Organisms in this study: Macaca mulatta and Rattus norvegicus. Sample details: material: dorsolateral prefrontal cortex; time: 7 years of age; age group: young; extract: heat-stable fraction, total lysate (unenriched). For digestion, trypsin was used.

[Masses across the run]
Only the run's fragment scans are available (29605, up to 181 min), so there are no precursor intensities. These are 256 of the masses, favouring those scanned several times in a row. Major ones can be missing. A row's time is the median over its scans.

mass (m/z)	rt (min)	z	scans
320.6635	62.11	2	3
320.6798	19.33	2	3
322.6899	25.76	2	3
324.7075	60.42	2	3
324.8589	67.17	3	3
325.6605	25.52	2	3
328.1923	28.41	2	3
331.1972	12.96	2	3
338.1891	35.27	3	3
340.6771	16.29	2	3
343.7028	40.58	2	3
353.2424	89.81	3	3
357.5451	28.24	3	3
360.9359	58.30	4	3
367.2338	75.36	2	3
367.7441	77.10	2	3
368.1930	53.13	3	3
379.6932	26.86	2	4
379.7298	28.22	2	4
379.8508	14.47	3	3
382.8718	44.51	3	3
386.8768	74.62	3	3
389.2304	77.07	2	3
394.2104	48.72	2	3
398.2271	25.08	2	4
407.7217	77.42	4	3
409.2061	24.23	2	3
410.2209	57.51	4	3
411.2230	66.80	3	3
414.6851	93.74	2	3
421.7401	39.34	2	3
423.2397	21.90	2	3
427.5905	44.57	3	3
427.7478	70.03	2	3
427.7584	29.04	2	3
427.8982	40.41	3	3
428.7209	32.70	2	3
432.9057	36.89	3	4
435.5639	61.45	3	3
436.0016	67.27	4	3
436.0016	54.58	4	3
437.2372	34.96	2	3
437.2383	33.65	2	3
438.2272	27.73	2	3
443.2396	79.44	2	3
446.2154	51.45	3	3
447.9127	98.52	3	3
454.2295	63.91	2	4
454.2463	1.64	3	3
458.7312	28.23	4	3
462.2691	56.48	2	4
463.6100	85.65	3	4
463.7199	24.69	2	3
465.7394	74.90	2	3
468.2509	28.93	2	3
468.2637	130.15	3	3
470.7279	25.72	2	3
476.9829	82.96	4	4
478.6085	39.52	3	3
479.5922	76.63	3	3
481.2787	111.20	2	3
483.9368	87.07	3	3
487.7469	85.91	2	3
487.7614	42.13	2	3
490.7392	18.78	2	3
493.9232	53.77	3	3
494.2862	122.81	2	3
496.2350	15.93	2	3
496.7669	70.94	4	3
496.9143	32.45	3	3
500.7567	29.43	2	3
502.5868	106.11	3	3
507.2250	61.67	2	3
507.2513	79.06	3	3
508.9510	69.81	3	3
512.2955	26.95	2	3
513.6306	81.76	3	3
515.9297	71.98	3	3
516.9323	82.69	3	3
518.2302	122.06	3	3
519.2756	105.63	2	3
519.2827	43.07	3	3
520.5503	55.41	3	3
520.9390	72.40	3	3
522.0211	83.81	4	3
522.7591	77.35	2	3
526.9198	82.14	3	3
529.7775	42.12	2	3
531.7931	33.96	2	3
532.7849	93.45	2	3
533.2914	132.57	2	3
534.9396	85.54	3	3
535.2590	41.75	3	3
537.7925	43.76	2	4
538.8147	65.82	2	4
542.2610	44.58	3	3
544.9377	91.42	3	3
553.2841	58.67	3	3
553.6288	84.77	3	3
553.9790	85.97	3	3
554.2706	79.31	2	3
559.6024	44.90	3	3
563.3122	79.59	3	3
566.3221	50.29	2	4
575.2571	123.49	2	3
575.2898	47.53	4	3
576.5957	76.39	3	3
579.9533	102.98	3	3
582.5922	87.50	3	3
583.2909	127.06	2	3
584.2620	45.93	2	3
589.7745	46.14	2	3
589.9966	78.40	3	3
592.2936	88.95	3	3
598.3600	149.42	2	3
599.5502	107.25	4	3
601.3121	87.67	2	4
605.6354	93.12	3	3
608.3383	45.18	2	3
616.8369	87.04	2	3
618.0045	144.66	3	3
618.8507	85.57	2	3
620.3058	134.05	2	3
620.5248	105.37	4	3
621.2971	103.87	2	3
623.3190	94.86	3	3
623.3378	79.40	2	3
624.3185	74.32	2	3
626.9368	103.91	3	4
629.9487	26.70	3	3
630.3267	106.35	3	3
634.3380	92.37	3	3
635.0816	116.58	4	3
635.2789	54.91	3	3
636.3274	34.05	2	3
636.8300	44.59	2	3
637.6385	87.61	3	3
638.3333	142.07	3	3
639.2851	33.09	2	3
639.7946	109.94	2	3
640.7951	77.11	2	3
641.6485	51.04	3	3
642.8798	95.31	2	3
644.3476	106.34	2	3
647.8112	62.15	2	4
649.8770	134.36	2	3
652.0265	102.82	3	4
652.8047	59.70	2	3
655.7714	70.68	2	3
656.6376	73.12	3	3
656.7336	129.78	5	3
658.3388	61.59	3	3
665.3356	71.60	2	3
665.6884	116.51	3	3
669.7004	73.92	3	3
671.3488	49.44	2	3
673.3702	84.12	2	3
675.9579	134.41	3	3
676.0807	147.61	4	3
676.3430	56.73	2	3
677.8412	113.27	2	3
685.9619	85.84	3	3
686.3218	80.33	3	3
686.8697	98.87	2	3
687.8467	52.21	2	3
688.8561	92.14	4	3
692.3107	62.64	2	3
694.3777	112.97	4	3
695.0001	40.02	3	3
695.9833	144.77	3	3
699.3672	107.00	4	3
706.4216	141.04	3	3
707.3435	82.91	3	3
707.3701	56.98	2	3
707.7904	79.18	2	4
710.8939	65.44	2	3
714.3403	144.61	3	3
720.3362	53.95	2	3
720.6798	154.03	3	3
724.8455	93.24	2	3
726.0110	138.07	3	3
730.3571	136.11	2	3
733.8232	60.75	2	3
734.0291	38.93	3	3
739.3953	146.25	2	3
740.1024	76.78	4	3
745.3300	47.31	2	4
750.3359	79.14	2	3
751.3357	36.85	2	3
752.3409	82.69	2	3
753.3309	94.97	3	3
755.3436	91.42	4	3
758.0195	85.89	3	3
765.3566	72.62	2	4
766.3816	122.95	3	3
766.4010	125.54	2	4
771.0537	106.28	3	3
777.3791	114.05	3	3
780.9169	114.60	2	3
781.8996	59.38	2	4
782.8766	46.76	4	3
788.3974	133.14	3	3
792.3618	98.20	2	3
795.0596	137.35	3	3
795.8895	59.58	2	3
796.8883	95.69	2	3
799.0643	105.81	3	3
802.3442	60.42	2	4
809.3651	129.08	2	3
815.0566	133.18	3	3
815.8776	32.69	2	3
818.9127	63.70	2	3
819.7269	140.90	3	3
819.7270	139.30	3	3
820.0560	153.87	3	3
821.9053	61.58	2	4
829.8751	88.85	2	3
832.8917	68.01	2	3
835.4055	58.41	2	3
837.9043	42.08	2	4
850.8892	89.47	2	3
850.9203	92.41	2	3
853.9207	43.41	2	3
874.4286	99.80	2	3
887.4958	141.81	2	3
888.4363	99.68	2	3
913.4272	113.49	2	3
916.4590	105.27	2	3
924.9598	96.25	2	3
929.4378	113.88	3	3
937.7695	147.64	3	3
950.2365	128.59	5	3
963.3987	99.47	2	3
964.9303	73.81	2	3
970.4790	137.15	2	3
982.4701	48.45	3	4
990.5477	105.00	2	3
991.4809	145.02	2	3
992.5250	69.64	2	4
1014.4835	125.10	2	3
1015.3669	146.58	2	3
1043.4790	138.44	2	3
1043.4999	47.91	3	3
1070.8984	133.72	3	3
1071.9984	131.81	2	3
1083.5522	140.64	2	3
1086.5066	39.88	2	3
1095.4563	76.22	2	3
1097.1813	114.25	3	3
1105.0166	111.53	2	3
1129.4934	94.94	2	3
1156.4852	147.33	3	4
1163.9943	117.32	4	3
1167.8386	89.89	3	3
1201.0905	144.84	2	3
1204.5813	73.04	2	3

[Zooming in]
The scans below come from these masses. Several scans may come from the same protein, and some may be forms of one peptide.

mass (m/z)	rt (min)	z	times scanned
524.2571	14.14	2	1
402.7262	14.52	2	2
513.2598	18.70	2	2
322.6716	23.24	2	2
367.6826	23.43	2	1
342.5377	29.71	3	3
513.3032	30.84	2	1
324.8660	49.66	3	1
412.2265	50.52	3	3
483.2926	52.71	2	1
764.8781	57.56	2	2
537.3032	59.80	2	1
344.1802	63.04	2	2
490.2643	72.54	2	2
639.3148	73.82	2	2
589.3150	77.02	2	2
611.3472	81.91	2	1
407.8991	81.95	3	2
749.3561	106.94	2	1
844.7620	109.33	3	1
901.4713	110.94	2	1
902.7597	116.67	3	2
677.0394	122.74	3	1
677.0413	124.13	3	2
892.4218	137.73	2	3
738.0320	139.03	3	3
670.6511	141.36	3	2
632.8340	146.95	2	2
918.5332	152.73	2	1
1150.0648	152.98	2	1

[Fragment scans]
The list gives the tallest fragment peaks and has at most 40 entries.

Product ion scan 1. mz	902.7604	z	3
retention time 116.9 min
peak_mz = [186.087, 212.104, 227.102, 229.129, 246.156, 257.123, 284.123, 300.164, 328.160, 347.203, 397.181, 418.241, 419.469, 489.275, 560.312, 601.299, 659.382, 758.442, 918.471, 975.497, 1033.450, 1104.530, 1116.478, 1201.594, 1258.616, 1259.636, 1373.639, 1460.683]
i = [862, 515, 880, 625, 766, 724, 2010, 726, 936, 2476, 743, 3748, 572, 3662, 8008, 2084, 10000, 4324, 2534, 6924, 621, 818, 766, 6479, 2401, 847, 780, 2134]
Explained peaks:
246.156  y2
347.203  y3
418.241  y4
489.275  y5
560.312  y6
659.382  y7
758.442  y8
918.471  y9
975.497  y10
1104.530  y11
1201.594  y12
601.299  y12^2+
1258.616  y13
186.087  b3
257.123  b4
328.160  b5
1033.450  b12
229.129  y2-17
397.181  b6-18
1116.478  b13-18
300.164  a5
227.102  int. PE
284.123  int. GPE
Top hit: GAGAASSTDSLDTLSNGPEGC[+57.0215]VVAAATAR
Certainty: secure, 99%

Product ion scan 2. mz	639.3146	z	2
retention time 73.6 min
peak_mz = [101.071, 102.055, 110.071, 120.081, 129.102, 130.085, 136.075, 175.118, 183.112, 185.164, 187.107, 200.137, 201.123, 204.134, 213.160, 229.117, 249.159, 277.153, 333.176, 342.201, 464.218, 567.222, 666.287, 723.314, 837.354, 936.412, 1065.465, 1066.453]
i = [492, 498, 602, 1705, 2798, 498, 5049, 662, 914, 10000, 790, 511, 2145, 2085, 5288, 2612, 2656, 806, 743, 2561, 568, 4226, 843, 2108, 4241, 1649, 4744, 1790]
Explained peaks:
204.134  y2
333.176  y3
464.218  y4
567.222  y5
666.287  y6
723.314  y7
837.354  y8
936.412  y9
1065.465  y10
213.160  b2
342.201  b3
129.102  y1-18
130.085  y1-17
187.107  y2-17
185.164  a2
201.123  int. VE-28
229.117  int. VE
102.055  E immonium
Top hit: IVEVNGVCMEGK
Certainty: secure, 99%

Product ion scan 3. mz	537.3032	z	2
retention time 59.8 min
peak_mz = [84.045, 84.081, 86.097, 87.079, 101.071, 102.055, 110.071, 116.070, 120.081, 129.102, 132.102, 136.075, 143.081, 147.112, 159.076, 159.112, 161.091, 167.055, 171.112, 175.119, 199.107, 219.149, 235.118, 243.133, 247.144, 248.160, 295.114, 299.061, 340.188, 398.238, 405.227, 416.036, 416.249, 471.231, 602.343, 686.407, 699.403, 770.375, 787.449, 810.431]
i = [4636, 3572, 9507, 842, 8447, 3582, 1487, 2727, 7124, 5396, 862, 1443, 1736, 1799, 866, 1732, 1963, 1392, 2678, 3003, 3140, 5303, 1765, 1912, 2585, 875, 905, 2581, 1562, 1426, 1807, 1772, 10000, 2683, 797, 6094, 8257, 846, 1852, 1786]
Explained peaks:
147.112  y1
248.160  y2
416.249  y4
602.343  y6
699.403  y7
247.144  b2
129.102  y1-18
398.238  y4-18
810.431  y8-17
405.227  y8-18^2+
219.149  a2
84.045  Q-17 immonium
84.081  K-17 immonium
101.071  Q immonium
120.081  F immonium
Top hit: VFQPSVPATK
Certainty: secure, 99%

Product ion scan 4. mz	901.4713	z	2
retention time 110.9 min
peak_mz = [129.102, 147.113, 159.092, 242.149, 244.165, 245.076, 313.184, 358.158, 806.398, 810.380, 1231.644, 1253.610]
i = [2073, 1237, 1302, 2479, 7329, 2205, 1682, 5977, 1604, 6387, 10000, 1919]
Explained peaks:
147.113  y1
244.165  y2
806.398  y7
242.149  b2
313.184  b3
129.102  y1-18
Top hit: LQAEAQELLGYQVDPK
Certainty: probable, 90%

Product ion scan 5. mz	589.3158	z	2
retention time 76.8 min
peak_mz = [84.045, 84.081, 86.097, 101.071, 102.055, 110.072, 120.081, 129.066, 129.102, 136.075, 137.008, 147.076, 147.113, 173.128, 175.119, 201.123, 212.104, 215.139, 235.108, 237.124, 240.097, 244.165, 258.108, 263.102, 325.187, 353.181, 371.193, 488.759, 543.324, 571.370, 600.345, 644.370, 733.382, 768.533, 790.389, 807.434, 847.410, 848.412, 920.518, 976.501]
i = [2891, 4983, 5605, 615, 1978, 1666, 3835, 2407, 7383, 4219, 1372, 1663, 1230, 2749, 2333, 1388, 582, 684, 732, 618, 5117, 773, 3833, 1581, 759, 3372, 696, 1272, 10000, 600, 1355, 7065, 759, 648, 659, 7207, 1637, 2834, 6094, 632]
Explained peaks:
175.119  y1
543.324  y5
644.370  y6
807.434  y7
920.518  y8
258.108  b2
371.193  b3
240.097  b2-18
353.181  b3-18
102.055  a1
173.128  int. SL-28
201.123  int. SL
84.045  E-18 immonium
86.097  L/I immonium
101.071  Q immonium
136.075  Y immonium
Top hit: EQLYTPASLR
Certainty: secure, 99%

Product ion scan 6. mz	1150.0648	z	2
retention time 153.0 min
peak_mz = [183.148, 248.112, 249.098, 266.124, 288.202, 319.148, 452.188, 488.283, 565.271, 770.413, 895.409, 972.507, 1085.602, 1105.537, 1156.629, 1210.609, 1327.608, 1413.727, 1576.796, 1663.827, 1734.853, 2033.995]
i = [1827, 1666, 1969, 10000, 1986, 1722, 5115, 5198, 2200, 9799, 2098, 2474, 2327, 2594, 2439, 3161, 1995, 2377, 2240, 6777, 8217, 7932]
Explained peaks:
288.202  y2
488.283  y4
972.507  y8
1085.602  y9
1156.629  y10
1413.727  y12
1576.796  y13
1663.827  y14
1734.853  y15
2033.995  y18
266.124  b2
452.188  b4
565.271  b5
1327.608  b12
248.112  b2-18
249.098  b2-17
319.148  b3-18
Top hit: HQADIASYQEAIQQLDAELR
Certainty: secure, 99%

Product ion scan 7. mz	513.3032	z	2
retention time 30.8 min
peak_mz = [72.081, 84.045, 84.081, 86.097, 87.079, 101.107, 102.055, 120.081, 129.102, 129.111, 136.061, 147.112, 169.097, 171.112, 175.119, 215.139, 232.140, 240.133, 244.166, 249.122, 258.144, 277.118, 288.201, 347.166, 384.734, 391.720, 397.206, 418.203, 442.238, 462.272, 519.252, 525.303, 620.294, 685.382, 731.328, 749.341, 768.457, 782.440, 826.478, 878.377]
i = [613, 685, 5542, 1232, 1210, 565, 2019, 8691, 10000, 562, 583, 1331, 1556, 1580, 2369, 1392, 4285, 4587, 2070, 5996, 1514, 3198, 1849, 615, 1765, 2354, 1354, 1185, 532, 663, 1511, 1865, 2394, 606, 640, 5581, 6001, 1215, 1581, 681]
Explained peaks:
147.112  y1
244.166  y2
768.457  y7
384.734  y7^2+
258.144  b2
525.303  b5
782.440  b7
391.720  b7^2+
129.102  y1-18
240.133  b2-18
101.107  a1
397.206  int. EPAV
72.081  V immonium
84.045  E-18 immonium
84.081  K-17 immonium
102.055  E immonium
Top hit: KEPAVEKPK
Certainty: secure, 99%
Further peaks fit a co-eluting peptide: FEETTADGR, charge 2, m/z 513.23; its peaks: y1 175.119, y2 232.140, b2 277.118, y3 347.166, y4 418.203, y5 519.252, y6 620.294, y7 749.341, y8 878.377

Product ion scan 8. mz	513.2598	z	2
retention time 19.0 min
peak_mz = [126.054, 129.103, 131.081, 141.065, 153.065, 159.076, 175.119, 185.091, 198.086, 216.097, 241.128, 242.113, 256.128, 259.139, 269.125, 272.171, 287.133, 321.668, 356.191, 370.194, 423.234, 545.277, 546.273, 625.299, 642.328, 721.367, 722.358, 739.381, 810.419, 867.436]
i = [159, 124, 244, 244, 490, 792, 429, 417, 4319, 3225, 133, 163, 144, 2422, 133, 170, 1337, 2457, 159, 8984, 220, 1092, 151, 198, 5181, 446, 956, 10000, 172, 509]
Explained peaks:
175.119  y1
545.277  y5
642.328  y6
321.668  y6^2+
739.381  y7
370.194  y7^2+
810.419  y8
867.436  y9
159.076  b2
216.097  b3
287.133  b4
625.299  y6-17
722.358  y7-17
141.065  b2-18
198.086  b3-18
269.125  b4-18
131.081  a2
259.139  a4
Top hit: ASGAPPGGQQR
Certainty: secure, 99%

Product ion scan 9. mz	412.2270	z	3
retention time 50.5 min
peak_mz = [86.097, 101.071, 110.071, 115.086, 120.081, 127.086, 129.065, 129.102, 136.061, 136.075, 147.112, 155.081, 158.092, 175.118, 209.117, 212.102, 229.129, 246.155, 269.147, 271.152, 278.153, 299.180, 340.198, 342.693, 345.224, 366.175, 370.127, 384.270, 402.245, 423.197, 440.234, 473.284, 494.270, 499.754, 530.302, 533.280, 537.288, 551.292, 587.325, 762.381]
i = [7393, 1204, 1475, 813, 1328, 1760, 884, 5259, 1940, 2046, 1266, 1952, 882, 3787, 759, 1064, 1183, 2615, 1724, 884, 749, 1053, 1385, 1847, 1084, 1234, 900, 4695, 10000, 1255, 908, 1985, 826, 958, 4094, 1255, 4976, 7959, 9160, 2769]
Explained peaks:
175.118  y1
246.155  y2
345.224  y3
402.245  y4
473.284  y5
530.302  y6
587.325  y7
342.693  y8^2+
340.198  b4
494.270  b6
551.292  b7
762.381  b10
158.092  y1-17
229.129  y2-17
533.280  b7-18
101.071  int. GA-28
127.086  int. GP-28
129.065  int. GA
155.081  int. GP
212.102  int. GPG
366.175  int. PGPGG
423.197  int. PGGPGG
Top hit: KGPGPGGPGGAGVAR
Certainty: secure, 99%

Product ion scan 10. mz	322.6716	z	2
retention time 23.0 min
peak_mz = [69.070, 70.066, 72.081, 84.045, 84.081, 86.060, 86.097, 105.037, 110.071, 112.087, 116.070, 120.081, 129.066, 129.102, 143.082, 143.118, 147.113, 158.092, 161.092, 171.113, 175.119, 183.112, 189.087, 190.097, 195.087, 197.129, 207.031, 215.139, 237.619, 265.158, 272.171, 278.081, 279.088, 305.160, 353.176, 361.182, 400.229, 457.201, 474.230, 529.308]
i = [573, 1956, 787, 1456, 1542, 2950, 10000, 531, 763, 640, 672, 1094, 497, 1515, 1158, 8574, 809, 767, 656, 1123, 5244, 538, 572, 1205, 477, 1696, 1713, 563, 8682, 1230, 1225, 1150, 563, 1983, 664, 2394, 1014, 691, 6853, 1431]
Explained peaks: nothing assigned
Top hit: none found

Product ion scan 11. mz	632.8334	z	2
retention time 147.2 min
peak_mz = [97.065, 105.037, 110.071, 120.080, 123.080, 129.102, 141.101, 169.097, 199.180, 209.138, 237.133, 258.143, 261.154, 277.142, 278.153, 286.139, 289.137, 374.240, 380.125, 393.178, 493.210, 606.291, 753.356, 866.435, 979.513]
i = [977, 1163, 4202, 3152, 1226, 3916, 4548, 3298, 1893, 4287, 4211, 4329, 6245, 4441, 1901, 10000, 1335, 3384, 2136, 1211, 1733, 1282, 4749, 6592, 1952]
Explained peaks:
261.154  y2
374.240  y3
753.356  y6
866.435  y7
979.513  y8
286.139  b3
129.102  y1-18
258.143  a3
380.125  int. CEF
493.210  int. LCEF
120.080  F immonium
Top hit: DGIILCEFINK
Certainty: secure, 99%

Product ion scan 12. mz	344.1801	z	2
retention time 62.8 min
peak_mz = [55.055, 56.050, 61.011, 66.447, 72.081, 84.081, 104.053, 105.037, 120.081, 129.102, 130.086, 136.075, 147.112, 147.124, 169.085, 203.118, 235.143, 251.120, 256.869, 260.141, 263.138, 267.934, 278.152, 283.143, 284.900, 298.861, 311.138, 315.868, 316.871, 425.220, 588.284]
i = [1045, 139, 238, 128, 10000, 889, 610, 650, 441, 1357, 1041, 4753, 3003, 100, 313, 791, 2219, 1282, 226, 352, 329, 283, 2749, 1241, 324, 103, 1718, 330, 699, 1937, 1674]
Explained peaks: nothing assigned
Top hit: no peptide assigned

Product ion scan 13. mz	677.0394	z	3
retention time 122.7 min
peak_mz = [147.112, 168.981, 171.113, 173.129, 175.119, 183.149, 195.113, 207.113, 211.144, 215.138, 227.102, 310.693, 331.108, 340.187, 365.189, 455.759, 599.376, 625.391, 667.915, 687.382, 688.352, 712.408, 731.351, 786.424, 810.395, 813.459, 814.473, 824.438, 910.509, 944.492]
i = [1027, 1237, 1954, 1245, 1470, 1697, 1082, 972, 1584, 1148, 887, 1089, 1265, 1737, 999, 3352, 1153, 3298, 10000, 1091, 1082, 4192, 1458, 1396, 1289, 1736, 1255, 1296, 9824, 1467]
Explained peaks:
175.119  y1
712.408  y8
813.459  y9
910.509  y10
455.759  y10^2+
171.113  b2
810.395  b9
340.187  int. PEL
Top hit: GIVN[+0.9840]GAAPELPVPTGGPVVGAR
Certainty: probable, 90%

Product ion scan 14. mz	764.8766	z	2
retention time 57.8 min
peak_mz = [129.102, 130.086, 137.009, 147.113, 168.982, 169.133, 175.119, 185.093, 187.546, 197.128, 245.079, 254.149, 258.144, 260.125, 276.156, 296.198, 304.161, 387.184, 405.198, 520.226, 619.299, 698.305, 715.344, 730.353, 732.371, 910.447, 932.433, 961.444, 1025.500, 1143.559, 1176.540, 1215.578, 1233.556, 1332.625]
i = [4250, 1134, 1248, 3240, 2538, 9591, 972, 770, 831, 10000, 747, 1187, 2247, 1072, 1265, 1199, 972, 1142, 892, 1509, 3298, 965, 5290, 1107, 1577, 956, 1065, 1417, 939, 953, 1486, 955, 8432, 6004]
Explained peaks:
147.113  y1
276.156  y2
405.198  y3
520.226  y4
619.299  y5
732.371  y6
961.444  y8
1176.540  y10
1233.556  y11
1332.625  y12
715.344  y13^2+
197.128  b2
296.198  b3
129.102  y1-18
130.086  y1-17
258.144  y2-18
387.184  y3-18
169.133  a2
254.149  int. PVG
Top hit: VPVGSQNDLVDEEK
Certainty: secure, 99%

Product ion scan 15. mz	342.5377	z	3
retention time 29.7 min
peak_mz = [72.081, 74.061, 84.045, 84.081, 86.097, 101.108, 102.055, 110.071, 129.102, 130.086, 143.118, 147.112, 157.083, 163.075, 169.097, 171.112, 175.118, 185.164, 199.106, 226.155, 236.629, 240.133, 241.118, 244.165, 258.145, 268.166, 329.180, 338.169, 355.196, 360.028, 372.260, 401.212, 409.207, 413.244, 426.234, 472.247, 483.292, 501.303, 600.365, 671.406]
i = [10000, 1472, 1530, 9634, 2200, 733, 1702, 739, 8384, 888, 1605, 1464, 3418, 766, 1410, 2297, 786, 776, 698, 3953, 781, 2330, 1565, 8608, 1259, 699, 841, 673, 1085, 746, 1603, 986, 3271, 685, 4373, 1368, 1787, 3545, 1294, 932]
The same neutral mass as scan 7, at another charge. Recurring here: that scan's b2, y1 and y2.
Explained peaks:
147.112  y1
74.061  y1^2+
244.165  y2
372.260  y3
501.303  y4
600.365  y5
671.406  y6
258.145  b2
355.196  b3
426.234  b4
129.102  y1-18
130.086  y1-17
226.155  y2-18
483.292  y4-18
240.133  b2-18
241.118  b2-17
338.169  b3-17
169.097  b3-18^2+
409.207  b4-17
101.108  a1
143.118  int. AV-28
171.112  int. AV
268.166  int. PAV
72.081  V immonium
84.045  E-18 immonium
84.081  K-17 immonium
102.055  E immonium
Top hit: KEPAVEKPK
Certainty: secure, 99%

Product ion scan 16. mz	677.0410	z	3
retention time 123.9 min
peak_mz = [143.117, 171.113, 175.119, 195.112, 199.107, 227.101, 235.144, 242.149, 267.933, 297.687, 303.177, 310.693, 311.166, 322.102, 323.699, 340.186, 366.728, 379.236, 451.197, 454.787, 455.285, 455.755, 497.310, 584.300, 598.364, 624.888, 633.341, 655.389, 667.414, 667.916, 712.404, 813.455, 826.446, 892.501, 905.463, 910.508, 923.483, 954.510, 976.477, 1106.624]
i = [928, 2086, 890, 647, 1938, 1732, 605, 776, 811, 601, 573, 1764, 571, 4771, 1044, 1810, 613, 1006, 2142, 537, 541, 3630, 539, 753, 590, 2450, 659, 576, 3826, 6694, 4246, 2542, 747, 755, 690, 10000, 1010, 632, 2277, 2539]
Same precursor as scan 13. Recurring here: scan 13's b2, y1, y8, y9, y10 and y10^2+.
Explained peaks:
175.119  y1
303.177  y3
598.364  y6
655.389  y7
712.404  y8
813.455  y9
910.508  y10
455.755  y10^2+
1106.624  y12
171.113  b2
584.300  b7
923.483  b10
892.501  y10-18
905.463  b10-18
143.117  a2
199.107  int. PT
227.101  int. PE
340.186  int. PEL
Top hit: GIVN[+0.9840]GAAPELPVPTGGPVVGAR
Certainty: probable, 90%

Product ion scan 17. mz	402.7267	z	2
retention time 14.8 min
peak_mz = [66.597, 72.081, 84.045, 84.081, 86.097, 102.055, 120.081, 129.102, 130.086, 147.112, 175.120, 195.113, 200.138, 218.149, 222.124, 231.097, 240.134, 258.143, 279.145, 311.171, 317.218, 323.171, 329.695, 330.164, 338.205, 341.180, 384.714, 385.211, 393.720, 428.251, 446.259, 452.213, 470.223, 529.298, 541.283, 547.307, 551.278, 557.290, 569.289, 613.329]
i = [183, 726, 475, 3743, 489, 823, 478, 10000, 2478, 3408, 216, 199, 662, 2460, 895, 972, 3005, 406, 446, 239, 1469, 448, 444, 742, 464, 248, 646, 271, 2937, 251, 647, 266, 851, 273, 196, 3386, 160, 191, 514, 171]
Explained peaks:
147.112  y1
218.149  y2
317.218  y3
446.259  y4
547.307  y5
338.205  y6^2+
258.143  b2
129.102  y1-18
130.086  y1-17
200.138  y2-18
428.251  y4-18
529.298  y5-18
329.695  y6-17^2+
240.134  b2-18
341.180  b3-18
470.223  b4-18
569.289  b5-18
102.055  a1
393.720  parent-18^2+
231.097  int. TE
330.164  int. TEV
72.081  V immonium
84.045  E-18 immonium
84.081  K-17 immonium
Top hit: EKTEVAK
Certainty: secure, 99%

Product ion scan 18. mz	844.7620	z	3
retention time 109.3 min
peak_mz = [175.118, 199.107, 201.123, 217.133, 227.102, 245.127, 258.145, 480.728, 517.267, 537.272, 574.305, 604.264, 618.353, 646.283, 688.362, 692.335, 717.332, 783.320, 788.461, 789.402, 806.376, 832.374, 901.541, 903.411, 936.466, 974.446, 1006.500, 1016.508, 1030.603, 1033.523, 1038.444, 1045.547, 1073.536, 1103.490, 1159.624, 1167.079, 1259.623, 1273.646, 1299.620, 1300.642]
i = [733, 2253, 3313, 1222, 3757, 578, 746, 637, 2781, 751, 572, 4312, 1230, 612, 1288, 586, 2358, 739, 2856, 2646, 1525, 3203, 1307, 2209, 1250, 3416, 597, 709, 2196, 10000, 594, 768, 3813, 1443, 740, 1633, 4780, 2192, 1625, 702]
Explained peaks:
688.362  y6
789.402  y7
936.466  y8
1033.523  y9
517.267  y9^2+
1259.623  y11
201.123  b2
1006.500  b9
1273.646  b12
258.145  y2-17
1016.508  y9-17
646.283  int. PFTNGE
692.335  int. PSQEHL
Top hit: VTPSQEHLNGPLPEPFTNGEIQK
Certainty: probable, 90%

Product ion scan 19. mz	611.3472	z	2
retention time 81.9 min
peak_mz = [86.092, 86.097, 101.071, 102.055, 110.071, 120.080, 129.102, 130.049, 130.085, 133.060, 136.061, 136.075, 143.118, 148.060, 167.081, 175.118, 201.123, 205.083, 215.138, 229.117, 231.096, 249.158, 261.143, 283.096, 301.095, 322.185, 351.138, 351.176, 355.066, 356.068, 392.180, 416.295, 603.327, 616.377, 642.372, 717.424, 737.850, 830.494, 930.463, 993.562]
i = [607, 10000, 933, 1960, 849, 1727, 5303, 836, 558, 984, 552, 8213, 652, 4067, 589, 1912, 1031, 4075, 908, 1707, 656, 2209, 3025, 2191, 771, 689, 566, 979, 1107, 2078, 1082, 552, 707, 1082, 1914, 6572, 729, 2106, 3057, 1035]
Explained peaks:
175.118  y1
416.295  y3
616.377  y5
717.424  y6
830.494  y7
993.562  y8
229.117  b2
392.180  b3
201.123  a2
215.138  int. IT
86.097  L/I immonium
102.055  E immonium
136.075  Y immonium
Top hit: LDYITAEIKR
Certainty: secure, 99%

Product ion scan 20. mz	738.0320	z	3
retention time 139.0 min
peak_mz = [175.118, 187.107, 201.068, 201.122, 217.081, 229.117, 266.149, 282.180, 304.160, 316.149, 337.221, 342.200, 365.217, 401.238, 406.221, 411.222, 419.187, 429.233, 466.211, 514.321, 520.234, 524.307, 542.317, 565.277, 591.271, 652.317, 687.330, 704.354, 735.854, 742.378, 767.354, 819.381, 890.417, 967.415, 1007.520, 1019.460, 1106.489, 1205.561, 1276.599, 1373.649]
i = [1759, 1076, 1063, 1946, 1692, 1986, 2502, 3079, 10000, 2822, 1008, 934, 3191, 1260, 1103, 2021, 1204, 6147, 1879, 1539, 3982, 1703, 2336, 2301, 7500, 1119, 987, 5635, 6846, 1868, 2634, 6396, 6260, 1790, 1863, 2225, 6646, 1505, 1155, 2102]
Explained peaks: nothing assigned
Top hit: no reliable match

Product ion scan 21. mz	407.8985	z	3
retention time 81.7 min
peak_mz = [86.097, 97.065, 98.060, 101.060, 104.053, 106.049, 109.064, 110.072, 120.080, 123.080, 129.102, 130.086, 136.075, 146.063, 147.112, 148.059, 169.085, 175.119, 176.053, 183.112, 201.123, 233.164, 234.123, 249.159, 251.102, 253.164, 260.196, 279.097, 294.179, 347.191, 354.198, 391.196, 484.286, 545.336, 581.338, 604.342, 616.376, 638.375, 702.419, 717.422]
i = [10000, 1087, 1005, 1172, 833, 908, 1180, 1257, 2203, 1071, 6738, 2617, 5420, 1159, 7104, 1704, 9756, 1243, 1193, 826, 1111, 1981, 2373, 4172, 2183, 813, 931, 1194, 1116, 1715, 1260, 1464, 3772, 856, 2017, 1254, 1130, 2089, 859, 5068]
The same neutral mass as scan 19, at another charge and at about the same time. Shared peaks include that scan's y1, y5 and y6.
Explained peaks:
175.119  y1
545.336  y4
616.376  y5
717.422  y6
201.123  a2
86.097  L/I immonium
136.075  Y immonium
Top hit: LDYITAEIKR
Certainty: probable, 90%

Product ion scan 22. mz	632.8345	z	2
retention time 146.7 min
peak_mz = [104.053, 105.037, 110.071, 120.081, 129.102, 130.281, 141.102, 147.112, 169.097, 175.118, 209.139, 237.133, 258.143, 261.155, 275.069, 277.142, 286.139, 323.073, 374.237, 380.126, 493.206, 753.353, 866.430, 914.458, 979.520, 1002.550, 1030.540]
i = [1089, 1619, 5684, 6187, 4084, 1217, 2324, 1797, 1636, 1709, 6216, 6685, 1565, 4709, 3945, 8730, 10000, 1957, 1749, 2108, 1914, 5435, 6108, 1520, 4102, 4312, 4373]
The same precursor as scan 11. Recurring here: scan 11's b3, y2, y3, y6, y7 and y8.
Explained peaks:
147.112  y1
261.155  y2
374.237  y3
753.353  y6
866.430  y7
979.520  y8
286.139  b3
129.102  y1-18
258.143  a3
380.126  int. CEF
493.206  int. LCEF
120.081  F immonium
Top hit: DGIILCEFINK
Certainty: secure, 99%

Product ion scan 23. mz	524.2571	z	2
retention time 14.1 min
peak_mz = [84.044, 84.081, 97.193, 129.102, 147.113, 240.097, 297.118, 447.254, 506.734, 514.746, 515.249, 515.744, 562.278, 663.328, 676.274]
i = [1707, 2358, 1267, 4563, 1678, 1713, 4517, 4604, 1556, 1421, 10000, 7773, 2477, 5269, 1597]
Explained peaks:
147.113  y1
515.249  b4
129.102  y1-18
515.744  parent-17^2+
84.044  E-18 immonium
84.081  K-17 immonium
Top hit: KEQEEAWK
Certainty: outside chance, 30%

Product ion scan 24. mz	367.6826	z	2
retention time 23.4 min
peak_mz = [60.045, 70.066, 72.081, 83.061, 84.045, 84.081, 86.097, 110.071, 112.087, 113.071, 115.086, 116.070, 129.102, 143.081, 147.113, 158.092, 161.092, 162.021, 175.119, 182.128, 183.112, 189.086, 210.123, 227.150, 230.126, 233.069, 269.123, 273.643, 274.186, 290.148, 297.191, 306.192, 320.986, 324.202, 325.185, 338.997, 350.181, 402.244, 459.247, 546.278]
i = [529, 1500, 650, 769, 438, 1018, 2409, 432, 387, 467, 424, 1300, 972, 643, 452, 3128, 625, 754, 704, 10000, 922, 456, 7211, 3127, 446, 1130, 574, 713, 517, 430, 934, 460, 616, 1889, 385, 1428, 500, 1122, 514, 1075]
Explained peaks: nothing assigned
Top hit: unknown

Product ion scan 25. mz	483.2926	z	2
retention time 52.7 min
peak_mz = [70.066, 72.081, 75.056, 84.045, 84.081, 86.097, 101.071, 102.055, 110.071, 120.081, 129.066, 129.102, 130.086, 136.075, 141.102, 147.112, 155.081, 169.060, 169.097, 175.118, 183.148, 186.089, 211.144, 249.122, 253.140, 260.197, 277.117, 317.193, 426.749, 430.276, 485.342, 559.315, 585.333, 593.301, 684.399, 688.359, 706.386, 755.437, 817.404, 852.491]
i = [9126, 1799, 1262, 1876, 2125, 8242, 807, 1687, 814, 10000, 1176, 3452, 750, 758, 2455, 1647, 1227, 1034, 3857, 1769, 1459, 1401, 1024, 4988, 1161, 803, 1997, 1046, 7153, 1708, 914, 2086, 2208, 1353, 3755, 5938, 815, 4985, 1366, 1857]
Explained peaks:
147.112  y1
260.197  y2
585.333  y5
684.399  y6
755.437  y7
852.491  y8
426.749  y8^2+
211.144  b2
706.386  b7
129.102  y1-18
130.086  y1-17
183.148  a2
141.102  int. PA-28
169.097  int. PA
593.301  int. PAVSTH
70.066  P immonium
72.081  V immonium
84.081  K-17 immonium
86.097  L/I immonium
110.071  H immonium
Top hit: IPAVSTHIK
Certainty: secure, 99%
Further peaks fit a co-eluting peptide: FEEELAAR, charge 2, m/z 482.74; its peaks: y1 175.118, b2 277.117, y3 317.193, y4 430.276, y5 559.315, y6 688.359, y7 817.404

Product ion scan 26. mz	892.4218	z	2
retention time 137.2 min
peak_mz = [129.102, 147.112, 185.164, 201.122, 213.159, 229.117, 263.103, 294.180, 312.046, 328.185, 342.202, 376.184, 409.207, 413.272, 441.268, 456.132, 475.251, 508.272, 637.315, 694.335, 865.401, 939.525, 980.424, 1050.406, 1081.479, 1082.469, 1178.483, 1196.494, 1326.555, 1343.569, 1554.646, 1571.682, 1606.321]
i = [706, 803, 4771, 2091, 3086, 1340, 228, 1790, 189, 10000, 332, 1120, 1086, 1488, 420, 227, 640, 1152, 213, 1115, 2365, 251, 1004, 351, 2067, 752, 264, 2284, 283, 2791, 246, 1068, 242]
Explained peaks:
147.112  y1
294.180  y2
409.207  y3
508.272  y4
637.315  y5
694.335  y6
865.401  y8
980.424  y9
1081.479  y10
1196.494  y11
1343.569  y12
1571.682  y14
213.159  b2
328.185  b3
441.268  b4
129.102  y1-18
1178.483  y11-18
1326.555  y12-17
1554.646  y14-17
185.164  a2
413.272  a4
201.122  int. ID-28
229.117  int. ID
263.103  int. FD
342.202  int. IDI
376.184  int. DIF
Top hit: VIDIFDTDGNGEVDFK
Certainty: secure, 99%

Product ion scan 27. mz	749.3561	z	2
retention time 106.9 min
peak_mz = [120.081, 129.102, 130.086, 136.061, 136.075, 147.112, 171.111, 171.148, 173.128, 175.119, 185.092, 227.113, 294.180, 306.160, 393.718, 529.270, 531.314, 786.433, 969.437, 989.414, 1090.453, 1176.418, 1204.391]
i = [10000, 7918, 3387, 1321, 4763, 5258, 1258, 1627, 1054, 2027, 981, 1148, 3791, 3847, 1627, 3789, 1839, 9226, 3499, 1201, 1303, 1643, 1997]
Explained peaks: nothing assigned
Top hit: unassigned

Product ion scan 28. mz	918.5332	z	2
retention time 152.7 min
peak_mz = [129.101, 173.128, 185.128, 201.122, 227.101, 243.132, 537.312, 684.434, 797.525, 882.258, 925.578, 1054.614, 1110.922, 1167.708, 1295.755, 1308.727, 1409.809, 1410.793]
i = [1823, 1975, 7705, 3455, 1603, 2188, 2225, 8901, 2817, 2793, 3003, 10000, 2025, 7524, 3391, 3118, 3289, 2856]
Explained peaks:
684.434  y6
797.525  y7
925.578  y8
1054.614  y9
1167.708  y10
1295.755  y11
1409.809  y12
185.128  b2
1308.727  b11
173.128  int. VT-28
201.122  int. VT
243.132  int. LE
Top hit: IALENQLEQLRPVTVL
Certainty: secure, 99%

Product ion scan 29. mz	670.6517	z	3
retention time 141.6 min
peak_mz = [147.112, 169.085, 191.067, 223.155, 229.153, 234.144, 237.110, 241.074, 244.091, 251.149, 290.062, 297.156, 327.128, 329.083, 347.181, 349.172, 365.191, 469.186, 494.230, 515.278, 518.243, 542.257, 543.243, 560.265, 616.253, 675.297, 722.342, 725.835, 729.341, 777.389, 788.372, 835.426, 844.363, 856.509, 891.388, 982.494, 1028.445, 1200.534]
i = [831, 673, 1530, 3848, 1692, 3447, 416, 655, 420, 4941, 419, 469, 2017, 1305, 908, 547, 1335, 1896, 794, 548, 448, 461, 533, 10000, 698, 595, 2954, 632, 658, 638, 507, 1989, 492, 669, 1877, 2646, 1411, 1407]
Explained peaks:
147.112  y1
234.144  y2
349.172  y3
560.265  y5
675.297  y6
788.372  y7
891.388  y8
1028.445  y9
251.149  b2
365.191  b3
494.230  b4
722.342  b6
835.426  b7
982.494  b8
725.835  b12^2+
542.257  y5-18
543.243  y5-17
347.181  b3-18
223.155  a2
241.074  int. HC
244.091  int. NE
327.128  int. DPN
469.186  int. HCID
Top hit: HLNEIDLFHCIDPNDSK
Certainty: secure, 99%

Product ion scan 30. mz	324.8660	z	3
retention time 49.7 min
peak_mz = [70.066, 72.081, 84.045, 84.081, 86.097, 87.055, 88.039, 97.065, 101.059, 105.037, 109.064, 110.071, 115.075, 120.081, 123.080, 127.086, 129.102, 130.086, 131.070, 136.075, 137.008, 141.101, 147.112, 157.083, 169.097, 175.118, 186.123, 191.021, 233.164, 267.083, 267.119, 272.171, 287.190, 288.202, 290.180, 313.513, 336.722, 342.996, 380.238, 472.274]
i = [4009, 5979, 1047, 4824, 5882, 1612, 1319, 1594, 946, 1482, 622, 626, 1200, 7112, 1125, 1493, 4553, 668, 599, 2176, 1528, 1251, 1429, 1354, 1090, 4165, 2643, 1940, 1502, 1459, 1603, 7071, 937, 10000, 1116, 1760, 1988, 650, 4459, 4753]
Explained peaks: nothing assigned
Top hit: not identified

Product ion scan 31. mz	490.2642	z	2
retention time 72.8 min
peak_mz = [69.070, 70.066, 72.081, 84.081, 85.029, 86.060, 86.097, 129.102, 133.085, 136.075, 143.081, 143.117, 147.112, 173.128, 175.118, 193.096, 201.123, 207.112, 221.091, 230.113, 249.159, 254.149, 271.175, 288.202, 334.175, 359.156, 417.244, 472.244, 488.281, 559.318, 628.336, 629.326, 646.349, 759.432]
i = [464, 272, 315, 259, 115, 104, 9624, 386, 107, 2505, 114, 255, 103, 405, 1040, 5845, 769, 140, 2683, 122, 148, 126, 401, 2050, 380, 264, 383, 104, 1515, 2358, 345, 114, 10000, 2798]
Explained peaks:
175.118  y1
288.202  y2
759.432  y7
221.091  b2
271.175  y2-17
193.096  a2
359.156  int. GETA
86.097  L/I immonium
136.075  Y immonium
Top hit: GYGETALLR
Certainty: outside chance, 15%
Could also be: GVPPPEDLR (outside chance, 15%)

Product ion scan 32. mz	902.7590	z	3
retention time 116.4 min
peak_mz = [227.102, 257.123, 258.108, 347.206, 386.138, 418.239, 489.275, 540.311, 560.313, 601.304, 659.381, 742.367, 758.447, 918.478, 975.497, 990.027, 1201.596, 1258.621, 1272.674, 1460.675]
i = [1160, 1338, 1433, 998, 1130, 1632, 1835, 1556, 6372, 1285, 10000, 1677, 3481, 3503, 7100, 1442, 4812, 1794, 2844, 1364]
Same precursor as scan 1. Recurring here: that scan's y6, y7, y8, y9, y10, y12, y12^2+ and y13.
Explained peaks:
347.206  y3
418.239  y4
489.275  y5
560.313  y6
659.381  y7
758.447  y8
918.478  y9
975.497  y10
1201.596  y12
601.304  y12^2+
1258.621  y13
257.123  b4
227.102  int. PE
Top hit: GAGAASSTDSLDTLSNGPEGC[+57.0215]VVAAATAR
Certainty: probable, 90%

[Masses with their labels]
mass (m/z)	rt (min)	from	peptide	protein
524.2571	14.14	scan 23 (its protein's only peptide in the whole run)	KEQEEAWK (only a guess)	RING-type E3 ubiquitin transferase (G7NE63), if the peptide is right (rests on one peptide)
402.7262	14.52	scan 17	EKTEVAK	NEFH
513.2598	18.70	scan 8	ASGAPPGGQQR	SYN1
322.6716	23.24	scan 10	unlabelled	-
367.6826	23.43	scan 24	unlabelled	-
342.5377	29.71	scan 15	KEPAVEKPK	NEFH
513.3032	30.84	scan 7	KEPAVEKPK	NEFH
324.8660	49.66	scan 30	unlabelled	-
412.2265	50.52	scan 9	KGPGPGGPGGAGVAR	NRGN
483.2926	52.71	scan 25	IPAVSTHIK	NEFH
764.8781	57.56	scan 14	VPVGSQNDLVDEEK	THEMIS
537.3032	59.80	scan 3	VFQPSVPATK	REPS2
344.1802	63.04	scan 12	unlabelled	-
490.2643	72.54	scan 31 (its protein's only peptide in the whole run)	GYGETALLR (only a guess)	KCTD11, if the peptide is right (rests on one peptide)
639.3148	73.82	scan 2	IVEVNGVCMEGK	a variant or close relative of NHERF1
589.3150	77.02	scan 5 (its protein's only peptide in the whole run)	EQLYTPASLR	CD200 (rests on one peptide)
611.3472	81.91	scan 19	LDYITAEIKR	PFDN6
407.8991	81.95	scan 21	LDYITAEIKR	PFDN6
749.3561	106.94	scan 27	unlabelled	-
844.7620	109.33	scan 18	VTPSQEHLNGPLPEPFTNGEIQK	NHERF1
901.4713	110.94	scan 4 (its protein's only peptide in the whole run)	LQAEAQELLGYQVDPK	Large ribosomal subunit protein mL64 (A0A8J8XEB7) (rests on one peptide)
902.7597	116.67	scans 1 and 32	GAGAASSTDSLDTLSNGPEGC[+57.0215]VVAAATAR	NEFH
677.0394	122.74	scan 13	GIVN[+0.9840]GAAPELPVPTGGPVVGAR	ATP6V1B2
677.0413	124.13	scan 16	GIVN[+0.9840]GAAPELPVPTGGPVVGAR	ATP6V1B2
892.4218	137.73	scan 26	VIDIFDTDGNGEVDFK	Ppp3r1
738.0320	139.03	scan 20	unlabelled	-
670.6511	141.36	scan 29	HLNEIDLFHCIDPNDSK	Ptges3
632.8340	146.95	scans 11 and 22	DGIILCEFINK	CNN1
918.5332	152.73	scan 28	IALENQLEQLRPVTVL	REPS2
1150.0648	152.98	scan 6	HQADIASYQEAIQQLDAELR	NEFH

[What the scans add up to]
- Scans 1, 6, 7, 15, 17, 25 and 32: 5 peptides of Neurofilament heavy polypeptide (NEFH, A0A5F7ZGF5). These scans cover residues 67-95, 353-372, 429-437, 873-881 and 919-925 of its 1017 residues.
- Scans 2 and 18: 2 peptides of Na(+)/H(+) exchange regulatory cofactor NHE-RF1 (NHERF1, F6TPX1) or of its close relatives.
- Scans 3 and 28: 2 peptides of RALBP1 associated Eps domain containing 2 (REPS2, F7CLI2). These scans cover residues 492-501 and 638-653 of its 653 residues.